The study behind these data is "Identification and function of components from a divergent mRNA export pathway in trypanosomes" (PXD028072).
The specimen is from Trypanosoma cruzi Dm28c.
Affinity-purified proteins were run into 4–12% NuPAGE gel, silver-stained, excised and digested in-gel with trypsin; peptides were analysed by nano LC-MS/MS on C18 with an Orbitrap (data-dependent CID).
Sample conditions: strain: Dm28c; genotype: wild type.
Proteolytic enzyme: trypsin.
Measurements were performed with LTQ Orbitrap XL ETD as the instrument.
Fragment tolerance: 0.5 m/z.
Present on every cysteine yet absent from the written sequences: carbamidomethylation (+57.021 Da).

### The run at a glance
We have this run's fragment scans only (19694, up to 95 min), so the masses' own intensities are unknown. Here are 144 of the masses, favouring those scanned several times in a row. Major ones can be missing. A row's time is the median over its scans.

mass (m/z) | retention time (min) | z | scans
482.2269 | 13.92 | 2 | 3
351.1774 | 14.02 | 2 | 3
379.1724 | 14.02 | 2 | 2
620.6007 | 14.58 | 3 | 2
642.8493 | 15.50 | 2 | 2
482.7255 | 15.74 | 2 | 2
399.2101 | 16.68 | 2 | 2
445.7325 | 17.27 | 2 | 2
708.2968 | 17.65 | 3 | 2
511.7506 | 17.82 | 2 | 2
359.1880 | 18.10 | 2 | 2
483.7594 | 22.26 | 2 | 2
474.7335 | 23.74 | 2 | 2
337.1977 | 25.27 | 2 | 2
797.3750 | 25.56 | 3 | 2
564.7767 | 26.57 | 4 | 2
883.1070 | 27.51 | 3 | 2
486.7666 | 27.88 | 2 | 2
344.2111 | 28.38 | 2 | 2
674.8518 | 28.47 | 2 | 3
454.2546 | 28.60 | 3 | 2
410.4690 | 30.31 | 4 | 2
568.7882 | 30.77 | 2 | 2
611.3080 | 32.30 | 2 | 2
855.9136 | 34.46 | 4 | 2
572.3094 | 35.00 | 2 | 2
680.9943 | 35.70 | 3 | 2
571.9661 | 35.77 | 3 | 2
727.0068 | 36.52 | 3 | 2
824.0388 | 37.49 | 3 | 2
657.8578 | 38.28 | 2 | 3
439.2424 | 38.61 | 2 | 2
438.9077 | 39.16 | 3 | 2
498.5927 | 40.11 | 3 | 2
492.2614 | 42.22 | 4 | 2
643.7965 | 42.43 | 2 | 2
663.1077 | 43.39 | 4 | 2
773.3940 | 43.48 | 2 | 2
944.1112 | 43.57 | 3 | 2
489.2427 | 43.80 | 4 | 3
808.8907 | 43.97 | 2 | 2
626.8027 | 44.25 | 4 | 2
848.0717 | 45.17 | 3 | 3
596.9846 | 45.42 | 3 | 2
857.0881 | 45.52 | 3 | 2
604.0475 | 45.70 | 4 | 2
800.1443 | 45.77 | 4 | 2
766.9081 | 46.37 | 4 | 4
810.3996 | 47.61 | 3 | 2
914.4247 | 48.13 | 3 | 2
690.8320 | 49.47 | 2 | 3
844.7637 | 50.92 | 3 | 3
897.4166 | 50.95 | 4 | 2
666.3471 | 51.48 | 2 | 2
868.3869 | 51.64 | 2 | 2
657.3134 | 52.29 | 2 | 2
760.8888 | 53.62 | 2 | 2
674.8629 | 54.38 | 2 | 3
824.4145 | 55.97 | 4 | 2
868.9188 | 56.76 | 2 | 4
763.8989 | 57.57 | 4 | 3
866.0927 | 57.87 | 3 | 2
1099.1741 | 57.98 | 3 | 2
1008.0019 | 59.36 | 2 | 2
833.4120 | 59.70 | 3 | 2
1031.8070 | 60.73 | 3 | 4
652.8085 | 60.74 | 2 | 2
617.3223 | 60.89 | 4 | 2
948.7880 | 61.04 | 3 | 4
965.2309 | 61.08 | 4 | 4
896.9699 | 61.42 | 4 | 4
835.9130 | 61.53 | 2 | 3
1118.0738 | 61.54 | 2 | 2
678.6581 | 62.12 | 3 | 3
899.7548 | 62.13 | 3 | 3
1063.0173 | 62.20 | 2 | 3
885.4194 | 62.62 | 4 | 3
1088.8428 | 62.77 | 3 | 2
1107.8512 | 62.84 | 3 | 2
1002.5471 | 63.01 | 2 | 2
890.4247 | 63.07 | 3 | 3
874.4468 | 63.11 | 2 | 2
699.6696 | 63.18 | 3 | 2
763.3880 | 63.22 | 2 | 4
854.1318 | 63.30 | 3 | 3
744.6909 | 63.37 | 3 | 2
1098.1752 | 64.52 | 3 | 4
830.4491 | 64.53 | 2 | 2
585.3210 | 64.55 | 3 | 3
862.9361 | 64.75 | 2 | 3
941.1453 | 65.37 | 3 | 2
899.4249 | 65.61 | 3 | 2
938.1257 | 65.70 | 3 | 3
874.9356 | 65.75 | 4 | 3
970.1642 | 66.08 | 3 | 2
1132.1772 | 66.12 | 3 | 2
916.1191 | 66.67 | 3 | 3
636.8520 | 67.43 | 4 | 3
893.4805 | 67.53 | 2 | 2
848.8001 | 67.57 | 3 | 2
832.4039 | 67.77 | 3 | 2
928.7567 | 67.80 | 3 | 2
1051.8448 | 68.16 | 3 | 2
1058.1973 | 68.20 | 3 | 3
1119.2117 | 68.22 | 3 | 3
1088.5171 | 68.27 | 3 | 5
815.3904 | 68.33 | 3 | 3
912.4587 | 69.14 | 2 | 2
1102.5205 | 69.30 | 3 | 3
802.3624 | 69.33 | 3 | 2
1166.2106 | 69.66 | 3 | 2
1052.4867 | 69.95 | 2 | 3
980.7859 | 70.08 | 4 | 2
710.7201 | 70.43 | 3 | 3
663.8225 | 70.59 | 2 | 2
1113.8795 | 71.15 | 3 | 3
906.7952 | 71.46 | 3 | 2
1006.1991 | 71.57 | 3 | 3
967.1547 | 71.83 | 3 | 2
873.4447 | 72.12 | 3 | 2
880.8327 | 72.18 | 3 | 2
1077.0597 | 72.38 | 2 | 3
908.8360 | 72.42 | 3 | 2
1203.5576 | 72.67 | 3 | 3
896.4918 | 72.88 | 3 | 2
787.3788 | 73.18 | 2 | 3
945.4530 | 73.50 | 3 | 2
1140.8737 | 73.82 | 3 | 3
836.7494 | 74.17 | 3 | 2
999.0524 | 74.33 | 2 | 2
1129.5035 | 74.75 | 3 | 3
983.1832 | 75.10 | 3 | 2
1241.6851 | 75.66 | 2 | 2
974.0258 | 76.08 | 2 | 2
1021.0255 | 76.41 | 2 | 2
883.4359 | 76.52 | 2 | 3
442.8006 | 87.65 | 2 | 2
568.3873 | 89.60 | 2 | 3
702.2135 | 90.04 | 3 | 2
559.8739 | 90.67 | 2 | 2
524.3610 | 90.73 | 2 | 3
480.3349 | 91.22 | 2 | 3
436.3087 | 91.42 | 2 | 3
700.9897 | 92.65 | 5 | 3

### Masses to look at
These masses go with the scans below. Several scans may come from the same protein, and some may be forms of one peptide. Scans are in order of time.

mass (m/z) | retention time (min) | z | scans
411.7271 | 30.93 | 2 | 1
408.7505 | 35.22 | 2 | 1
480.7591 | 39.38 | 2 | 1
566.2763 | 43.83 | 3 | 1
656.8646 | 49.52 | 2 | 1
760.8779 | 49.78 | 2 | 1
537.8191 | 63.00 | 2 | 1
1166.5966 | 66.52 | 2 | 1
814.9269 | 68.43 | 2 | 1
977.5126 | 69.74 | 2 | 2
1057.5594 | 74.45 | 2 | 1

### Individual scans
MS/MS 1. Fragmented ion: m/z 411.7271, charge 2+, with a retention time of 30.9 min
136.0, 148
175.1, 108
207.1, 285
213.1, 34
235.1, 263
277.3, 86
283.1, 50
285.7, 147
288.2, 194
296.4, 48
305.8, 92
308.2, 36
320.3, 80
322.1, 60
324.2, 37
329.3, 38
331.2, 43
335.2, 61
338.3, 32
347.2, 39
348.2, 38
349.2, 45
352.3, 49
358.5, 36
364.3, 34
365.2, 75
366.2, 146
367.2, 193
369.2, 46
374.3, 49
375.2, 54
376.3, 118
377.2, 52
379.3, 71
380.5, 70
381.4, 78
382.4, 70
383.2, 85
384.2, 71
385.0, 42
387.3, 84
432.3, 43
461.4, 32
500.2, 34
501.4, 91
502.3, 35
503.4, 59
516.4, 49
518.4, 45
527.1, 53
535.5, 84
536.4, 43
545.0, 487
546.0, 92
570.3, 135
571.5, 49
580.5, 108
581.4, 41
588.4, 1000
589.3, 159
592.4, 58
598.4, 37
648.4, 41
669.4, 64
Peaks accounted for: imm(Y) at 136.0; y1 at 175.1; a2 at 207.1; b2 at 235.1; y2 at 288.2; b3 at 322.1; y6^2+ at 376.3; y3 at 387.3; y4 at 501.4; y4 iso1 at 502.3; y5-H2O at 570.3; y5 at 588.4; y5 iso1 at 589.3; b6 at 648.4
Candidate: AYSNVIR, 99%
Source protein: Translocon-associated protein subunit beta (TCDM_14105, V5B7D0)

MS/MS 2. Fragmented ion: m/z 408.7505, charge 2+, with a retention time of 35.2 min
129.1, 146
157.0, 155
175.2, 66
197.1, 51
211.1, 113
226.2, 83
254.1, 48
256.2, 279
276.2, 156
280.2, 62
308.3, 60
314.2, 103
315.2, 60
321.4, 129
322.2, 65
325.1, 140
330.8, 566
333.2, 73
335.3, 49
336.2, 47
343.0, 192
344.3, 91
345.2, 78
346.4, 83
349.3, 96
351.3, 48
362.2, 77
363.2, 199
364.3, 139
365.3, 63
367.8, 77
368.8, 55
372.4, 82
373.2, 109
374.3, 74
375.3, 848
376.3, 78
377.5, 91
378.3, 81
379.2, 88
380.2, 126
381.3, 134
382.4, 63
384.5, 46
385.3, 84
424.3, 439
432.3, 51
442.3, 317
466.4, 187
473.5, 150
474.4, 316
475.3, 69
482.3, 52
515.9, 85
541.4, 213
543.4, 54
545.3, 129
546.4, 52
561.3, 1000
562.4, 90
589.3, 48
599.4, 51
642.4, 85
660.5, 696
Peaks accounted for: a2 at 129.1; b2 at 157.0; y1 at 175.2; b3 at 256.2; y2 at 276.2; y6^2+ at 330.8; y3 at 375.3; y3 iso1 at 376.3; b5-H2O at 424.3; b5 at 442.3; y4 at 474.4; y4 iso1 at 475.3; b6 at 541.4; y5-H2O at 543.4; y5 at 561.3; y5 iso1 at 562.4; b7 at 642.4; y6 at 660.5
Candidate: GVVSVVTR, 99%
Source protein: Translocon-associated protein subunit beta (TCDM_14105, V5B7D0)

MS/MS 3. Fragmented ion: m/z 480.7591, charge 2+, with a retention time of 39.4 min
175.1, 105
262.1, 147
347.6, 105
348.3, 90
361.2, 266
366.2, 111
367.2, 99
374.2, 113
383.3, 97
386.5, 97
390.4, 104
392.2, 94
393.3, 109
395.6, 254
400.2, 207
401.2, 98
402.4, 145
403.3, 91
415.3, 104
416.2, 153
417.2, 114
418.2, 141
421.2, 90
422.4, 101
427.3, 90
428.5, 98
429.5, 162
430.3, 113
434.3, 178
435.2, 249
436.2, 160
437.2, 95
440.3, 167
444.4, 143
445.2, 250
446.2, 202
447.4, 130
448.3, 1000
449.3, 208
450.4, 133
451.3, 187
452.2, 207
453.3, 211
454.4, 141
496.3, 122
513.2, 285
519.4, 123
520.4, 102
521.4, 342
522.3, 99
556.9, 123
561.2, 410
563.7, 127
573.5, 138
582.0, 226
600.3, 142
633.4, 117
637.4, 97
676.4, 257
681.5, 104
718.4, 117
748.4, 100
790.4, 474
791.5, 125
Peaks accounted for: y1 at 175.1; y2 at 262.1; y3 at 361.2; b4 at 400.2; y4 at 448.3; y4 iso1 at 449.3; b5 at 513.2; y5 at 561.2; b6 at 600.3; y6 at 676.4; y7 at 790.4; y7 iso1 at 791.5
Candidate: GLNDLSVSR, 99%
Source protein: methionine--tRNA ligase (TCDM_05606, V5DEM3)

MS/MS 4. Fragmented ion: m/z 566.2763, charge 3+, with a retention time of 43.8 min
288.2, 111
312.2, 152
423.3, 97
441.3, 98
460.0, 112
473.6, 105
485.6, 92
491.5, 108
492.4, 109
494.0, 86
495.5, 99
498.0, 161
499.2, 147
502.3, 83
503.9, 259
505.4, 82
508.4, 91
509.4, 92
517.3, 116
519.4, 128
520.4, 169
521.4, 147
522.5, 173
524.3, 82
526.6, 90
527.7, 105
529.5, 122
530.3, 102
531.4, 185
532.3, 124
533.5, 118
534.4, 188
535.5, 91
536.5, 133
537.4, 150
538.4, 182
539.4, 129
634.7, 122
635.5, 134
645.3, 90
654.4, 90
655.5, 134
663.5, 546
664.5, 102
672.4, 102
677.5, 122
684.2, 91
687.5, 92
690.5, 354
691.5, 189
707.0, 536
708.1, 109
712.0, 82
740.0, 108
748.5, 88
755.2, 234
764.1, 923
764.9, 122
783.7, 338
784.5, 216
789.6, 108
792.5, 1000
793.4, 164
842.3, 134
Peaks accounted for: y2 at 312.2; y11^2+ at 663.5; y12^2+ at 707.0; y13^2+ at 764.1; y14^2+ at 792.5
Candidate: LGNSGEELELVEDHR, 99%
Source protein: methionine--tRNA ligase (TCDM_05606, V5DEM3)

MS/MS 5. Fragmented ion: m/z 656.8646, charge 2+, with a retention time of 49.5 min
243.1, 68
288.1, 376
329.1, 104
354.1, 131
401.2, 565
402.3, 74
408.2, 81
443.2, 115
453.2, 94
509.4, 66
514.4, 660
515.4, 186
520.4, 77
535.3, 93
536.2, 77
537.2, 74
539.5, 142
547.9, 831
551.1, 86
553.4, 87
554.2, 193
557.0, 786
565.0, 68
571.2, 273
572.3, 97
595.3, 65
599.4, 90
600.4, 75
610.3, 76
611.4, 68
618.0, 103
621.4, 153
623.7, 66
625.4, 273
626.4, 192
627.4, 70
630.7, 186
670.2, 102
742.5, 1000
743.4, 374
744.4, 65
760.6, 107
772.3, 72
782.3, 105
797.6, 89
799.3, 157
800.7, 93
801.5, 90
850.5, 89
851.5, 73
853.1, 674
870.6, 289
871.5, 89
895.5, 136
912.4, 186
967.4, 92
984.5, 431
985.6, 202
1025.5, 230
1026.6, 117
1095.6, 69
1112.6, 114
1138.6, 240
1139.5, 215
Peaks accounted for: y2 at 288.1; b3 at 329.1; y3 at 401.2; y3 iso1 at 402.3; b4 at 443.2; y4 at 514.4; y4 iso1 at 515.4; y9-H2O^2+ at 547.9; b5-NH3 at 554.2; y9^2+ at 557.0; b5 at 571.2; b5 iso1 at 572.3; y10^2+ at 621.4; y5-H2O at 625.4; b6 at 670.2; y6 at 742.5; y6 iso1 at 743.4; b7-NH3 at 782.3; b7 at 799.3; y7 at 870.6; y7 iso1 at 871.5; b8-NH3 at 895.5; b8 at 912.4; y8 at 984.5; y8 iso1 at 985.6; b9 at 1025.5; b9 iso1 at 1026.6; y9-NH3 at 1095.6; y9 at 1112.6; b10 at 1138.6; b10 iso1 at 1139.5
Candidate: AEQNQVELLIR, 99%
Source protein: Translocon-associated protein subunit beta (TCDM_14105, V5B7D0)

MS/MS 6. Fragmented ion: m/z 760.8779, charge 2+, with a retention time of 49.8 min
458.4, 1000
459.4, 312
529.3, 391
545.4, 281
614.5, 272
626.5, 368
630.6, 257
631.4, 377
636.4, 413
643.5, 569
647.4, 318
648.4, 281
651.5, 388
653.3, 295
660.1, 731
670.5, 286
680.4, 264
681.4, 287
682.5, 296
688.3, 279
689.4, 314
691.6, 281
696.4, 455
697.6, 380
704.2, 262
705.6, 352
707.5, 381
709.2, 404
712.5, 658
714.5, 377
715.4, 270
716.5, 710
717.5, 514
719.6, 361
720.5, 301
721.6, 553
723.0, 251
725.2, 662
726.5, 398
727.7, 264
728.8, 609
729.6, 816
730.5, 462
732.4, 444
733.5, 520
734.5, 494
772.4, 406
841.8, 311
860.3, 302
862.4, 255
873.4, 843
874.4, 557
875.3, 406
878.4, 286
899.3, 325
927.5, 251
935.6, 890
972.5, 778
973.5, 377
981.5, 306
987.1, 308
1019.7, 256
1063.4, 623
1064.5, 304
Peaks accounted for: y3 at 458.4; y3 iso1 at 459.4; y4 at 529.3; y5 at 643.5; y6 at 772.4; y7 at 873.4; y7 iso1 at 874.4; b8 at 878.4; y8 at 972.5; y8 iso1 at 973.5; b10 at 1063.4; b10 iso1 at 1064.5
Candidate: AINSYVTENAPWR, 99%
Source protein: methionine--tRNA ligase (TCDM_05606, V5DEM3)

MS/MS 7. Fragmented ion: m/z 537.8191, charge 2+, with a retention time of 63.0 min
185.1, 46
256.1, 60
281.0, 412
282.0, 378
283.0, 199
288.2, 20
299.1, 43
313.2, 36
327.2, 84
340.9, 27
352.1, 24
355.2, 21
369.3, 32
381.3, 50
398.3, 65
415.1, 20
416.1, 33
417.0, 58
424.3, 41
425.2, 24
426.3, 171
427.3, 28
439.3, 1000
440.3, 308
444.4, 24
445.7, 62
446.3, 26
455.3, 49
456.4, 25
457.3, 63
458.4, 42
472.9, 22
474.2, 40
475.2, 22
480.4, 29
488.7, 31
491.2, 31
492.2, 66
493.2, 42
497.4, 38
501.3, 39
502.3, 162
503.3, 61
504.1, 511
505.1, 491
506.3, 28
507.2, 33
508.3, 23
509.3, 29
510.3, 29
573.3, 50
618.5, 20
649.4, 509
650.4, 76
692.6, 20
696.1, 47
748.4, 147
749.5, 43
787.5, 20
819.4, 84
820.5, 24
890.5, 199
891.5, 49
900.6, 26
Peaks accounted for: b2 at 185.1; b3 at 256.1; y2 at 288.2; a4 at 299.1; b4 at 327.2; y3-H2O at 369.3; a5 at 398.3; b5 at 426.3; b5 iso1 at 427.3; y4 at 502.3; y4 iso1 at 503.3; b6 at 573.3; y5 at 649.4; y5 iso1 at 650.4; y6 at 748.4; y6 iso1 at 749.5; b8 at 787.5; y7 at 819.4; y7 iso1 at 820.5; y8 at 890.5; y8 iso1 at 891.5; b9 at 900.6
Candidate: ALAAVFDVLR, 99%
Source protein: methionine--tRNA ligase (TCDM_05606, V5DEM3)

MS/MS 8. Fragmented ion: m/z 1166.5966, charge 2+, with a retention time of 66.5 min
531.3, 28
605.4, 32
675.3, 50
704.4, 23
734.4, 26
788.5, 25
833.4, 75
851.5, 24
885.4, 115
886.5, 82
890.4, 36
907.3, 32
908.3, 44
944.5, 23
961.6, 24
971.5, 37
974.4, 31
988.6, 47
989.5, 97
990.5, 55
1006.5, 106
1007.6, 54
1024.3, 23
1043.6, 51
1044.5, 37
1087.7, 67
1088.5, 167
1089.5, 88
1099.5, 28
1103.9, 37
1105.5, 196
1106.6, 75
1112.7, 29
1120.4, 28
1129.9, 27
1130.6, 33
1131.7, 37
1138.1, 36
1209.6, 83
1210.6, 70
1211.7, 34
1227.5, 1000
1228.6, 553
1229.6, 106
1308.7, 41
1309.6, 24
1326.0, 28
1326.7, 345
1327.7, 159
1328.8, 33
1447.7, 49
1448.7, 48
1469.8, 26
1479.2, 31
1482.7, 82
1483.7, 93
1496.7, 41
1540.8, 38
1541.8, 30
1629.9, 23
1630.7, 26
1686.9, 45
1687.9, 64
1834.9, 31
Peaks accounted for: y8 at 788.5; b8-NH3 at 833.4; y9 at 885.4; y9 iso1 at 886.5; b9-NH3 at 890.4; b9 at 907.3; b10-H2O at 988.6; b10-NH3 at 989.5; b10-NH3 iso1 at 990.5; b10 at 1006.5; b10 iso1 at 1007.6; y11 at 1043.6; y11 iso1 at 1044.5; b11-H2O at 1087.7; b11-NH3 at 1088.5; b11-NH3 iso1 at 1089.5; b11 at 1105.5; b11 iso1 at 1106.6; y12 at 1130.6; y13-H2O at 1209.6; y13 at 1227.5; y13 iso1 at 1228.6; y14-H2O at 1308.7; y14 at 1326.7; y14 iso1 at 1327.7; b15 at 1447.7; b15 iso1 at 1448.7; y16 at 1482.7; y16 iso1 at 1483.7
Candidate: VGVENFGFGVVPSGTPIGDAVEGK, 99%
Source protein: methionine--tRNA ligase (TCDM_05606, V5DEM3)

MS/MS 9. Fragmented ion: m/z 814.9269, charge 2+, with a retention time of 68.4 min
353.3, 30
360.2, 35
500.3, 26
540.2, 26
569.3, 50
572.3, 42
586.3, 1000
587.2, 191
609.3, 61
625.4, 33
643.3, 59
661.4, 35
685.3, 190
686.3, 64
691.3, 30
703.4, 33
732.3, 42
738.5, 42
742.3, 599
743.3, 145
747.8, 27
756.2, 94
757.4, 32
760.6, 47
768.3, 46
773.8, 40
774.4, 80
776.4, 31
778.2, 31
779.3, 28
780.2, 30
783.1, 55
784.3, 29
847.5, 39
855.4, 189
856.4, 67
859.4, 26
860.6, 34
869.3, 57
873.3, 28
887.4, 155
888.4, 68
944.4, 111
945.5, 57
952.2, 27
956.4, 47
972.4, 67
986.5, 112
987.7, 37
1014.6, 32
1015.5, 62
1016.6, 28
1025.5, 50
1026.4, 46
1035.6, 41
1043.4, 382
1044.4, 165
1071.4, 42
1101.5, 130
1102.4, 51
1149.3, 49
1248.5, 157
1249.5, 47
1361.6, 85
Peaks accounted for: a4 at 353.3; y3 at 360.2; a5 at 500.3; y5-NH3 at 569.3; y5 at 586.3; y5 iso1 at 587.2; b6-H2O at 625.4; b6 at 643.3; y6 at 685.3; y6 iso1 at 686.3; y7 at 742.3; y7 iso1 at 743.3; b7 at 774.4; y8 at 855.4; y8 iso1 at 856.4; a8 at 859.4; b8 at 887.4; b8 iso1 at 888.4; b9 at 944.4; b9 iso1 at 945.5; y9 at 986.5; y9 iso1 at 987.7; a10 at 1015.5; b10-H2O at 1025.5; b10 at 1043.4; b10 iso1 at 1044.4; y10 at 1101.5; y10 iso1 at 1102.4; y11 at 1248.5; y11 iso1 at 1249.5; y12 at 1361.6
Candidate: APVIFDMLGVPEANR, 99%
Source protein: methionine--tRNA ligase (TCDM_05606, V5DEM3)

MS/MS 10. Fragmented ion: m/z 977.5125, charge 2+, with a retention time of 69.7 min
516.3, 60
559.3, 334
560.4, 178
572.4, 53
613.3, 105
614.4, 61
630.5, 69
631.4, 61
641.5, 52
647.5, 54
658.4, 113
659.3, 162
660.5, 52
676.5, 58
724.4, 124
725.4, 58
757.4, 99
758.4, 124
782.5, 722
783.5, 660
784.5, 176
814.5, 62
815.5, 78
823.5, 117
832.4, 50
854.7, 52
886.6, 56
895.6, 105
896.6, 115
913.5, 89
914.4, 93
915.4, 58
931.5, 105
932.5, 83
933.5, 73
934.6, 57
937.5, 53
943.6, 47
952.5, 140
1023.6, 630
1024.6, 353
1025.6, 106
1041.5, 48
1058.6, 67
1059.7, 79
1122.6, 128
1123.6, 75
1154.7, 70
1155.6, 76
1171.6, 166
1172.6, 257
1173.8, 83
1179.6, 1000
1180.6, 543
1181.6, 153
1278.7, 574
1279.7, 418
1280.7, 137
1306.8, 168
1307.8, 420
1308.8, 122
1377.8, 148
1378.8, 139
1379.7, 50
Peaks accounted for: b5-H2O at 559.3; b6-H2O at 658.4; b6-NH3 at 659.3; b6-NH3 iso1 at 660.5; b6 at 676.5; y6 at 724.4; y6 iso1 at 725.4; b7-H2O at 757.4; b7-NH3 at 758.4; b8-H2O at 814.5; b8-NH3 at 815.5; y7 at 823.5; b8 at 832.4; b9-H2O at 913.5; b9-NH3 at 914.4; b9-NH3 iso1 at 915.4; b9 at 931.5; y8 at 952.5; y9 at 1023.6; y9 iso1 at 1024.6; y10 at 1122.6; y10 iso1 at 1123.6; y11 at 1179.6; y11 iso1 at 1180.6; y12 at 1278.7; y12 iso1 at 1279.7; y13 at 1377.8; y13 iso1 at 1378.8
Candidate: ELGNYVVGVAEVTYALEK, 90%
Source protein: Translocon-associated protein subunit beta (TCDM_14105, V5B7D0)

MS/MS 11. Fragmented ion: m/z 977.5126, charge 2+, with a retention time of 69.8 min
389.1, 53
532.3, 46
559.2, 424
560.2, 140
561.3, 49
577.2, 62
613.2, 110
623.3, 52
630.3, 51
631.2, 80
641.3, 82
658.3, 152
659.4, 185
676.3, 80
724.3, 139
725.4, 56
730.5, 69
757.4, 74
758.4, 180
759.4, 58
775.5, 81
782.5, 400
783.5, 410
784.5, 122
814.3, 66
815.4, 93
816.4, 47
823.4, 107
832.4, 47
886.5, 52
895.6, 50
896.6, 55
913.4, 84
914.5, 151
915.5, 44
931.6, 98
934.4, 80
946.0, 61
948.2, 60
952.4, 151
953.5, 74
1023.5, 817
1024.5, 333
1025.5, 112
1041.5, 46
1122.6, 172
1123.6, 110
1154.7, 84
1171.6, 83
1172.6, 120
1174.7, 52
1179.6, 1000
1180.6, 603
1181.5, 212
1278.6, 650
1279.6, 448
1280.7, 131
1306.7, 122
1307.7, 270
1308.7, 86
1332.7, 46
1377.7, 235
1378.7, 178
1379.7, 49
The same precursor as scan 10 and at about the same time. The peaks in common include scan 10's y6, y7, y8, y9, y10, y11, y12 and y13.
Peaks accounted for: y3 at 389.1; b5-H2O at 559.2; b5 at 577.2; y5 at 623.3; b6-H2O at 658.3; b6-NH3 at 659.4; b6 at 676.3; y6 at 724.3; y6 iso1 at 725.4; b7-H2O at 757.4; b7-NH3 at 758.4; b7-NH3 iso1 at 759.4; b7 at 775.5; b8-H2O at 814.3; b8-NH3 at 815.4; b8-NH3 iso1 at 816.4; y7 at 823.4; b8 at 832.4; b9-H2O or y17^2+ at 913.4; b9-NH3 at 914.5; b9-NH3 iso1 at 915.5; y8-H2O at 934.4; y8 at 952.4; y8 iso1 at 953.5; y9 at 1023.5; y9 iso1 at 1024.5; y10 at 1122.6; y10 iso1 at 1123.6; y11 at 1179.6; y11 iso1 at 1180.6; y12 at 1278.6; y12 iso1 at 1279.6; y13 at 1377.7; y13 iso1 at 1378.7
Candidate: ELGNYVVGVAEVTYALEK, 99%
Source protein: Translocon-associated protein subunit beta (TCDM_14105, V5B7D0)

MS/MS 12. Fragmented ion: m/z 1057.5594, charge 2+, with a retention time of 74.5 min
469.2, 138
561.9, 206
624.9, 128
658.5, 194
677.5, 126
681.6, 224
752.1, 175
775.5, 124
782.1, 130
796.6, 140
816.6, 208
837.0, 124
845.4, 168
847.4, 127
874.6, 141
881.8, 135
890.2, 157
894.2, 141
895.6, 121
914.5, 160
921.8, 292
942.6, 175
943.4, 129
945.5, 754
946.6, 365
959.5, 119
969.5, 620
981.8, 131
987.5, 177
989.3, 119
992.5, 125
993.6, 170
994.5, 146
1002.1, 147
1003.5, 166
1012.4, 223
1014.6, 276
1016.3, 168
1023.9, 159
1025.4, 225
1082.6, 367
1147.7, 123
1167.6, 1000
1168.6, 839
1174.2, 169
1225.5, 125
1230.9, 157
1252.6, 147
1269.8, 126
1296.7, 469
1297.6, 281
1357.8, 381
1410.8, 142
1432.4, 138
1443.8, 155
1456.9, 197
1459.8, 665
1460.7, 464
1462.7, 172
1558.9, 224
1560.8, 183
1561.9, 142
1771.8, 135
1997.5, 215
Peaks accounted for: -
Candidate: no peptide assigned

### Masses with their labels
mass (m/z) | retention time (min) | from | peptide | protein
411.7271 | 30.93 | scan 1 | AYSNVIR | Translocon-associated protein subunit beta (V5B7D0)
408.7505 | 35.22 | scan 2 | GVVSVVTR | Translocon-associated protein subunit beta (V5B7D0)
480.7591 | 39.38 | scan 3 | GLNDLSVSR | methionine--tRNA ligase (V5DEM3)
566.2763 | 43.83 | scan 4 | LGNSGEELELVEDHR | methionine--tRNA ligase (V5DEM3)
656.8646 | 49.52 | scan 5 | AEQNQVELLIR | Translocon-associated protein subunit beta (V5B7D0)
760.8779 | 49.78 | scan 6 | AINSYVTENAPWR | methionine--tRNA ligase (V5DEM3)
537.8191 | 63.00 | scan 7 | ALAAVFDVLR | methionine--tRNA ligase (V5DEM3)
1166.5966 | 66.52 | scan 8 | VGVENFGFGVVPSGTPIGDAVEGK | methionine--tRNA ligase (V5DEM3)
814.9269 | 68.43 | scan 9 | APVIFDMLGVPEANR | methionine--tRNA ligase (V5DEM3)
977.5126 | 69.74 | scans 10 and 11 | ELGNYVVGVAEVTYALEK | Translocon-associated protein subunit beta (V5B7D0)
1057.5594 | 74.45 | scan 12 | no label | -

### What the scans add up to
- Scans 1, 2, 5, 10 and 11: 4 peptides of Translocon-associated protein subunit beta (TCDM_14105, V5B7D0). These scans cover residues 97-114, 122-128, 146-153 and 187-197 of its 203 residues.
- Scans 3, 4, 6, 7, 8 and 9: 6 peptides of methionine--tRNA ligase (TCDM_05606, V5DEM3). These scans cover residues 435-443, 481-495, 656-678 and 713-751 of its 765 residues.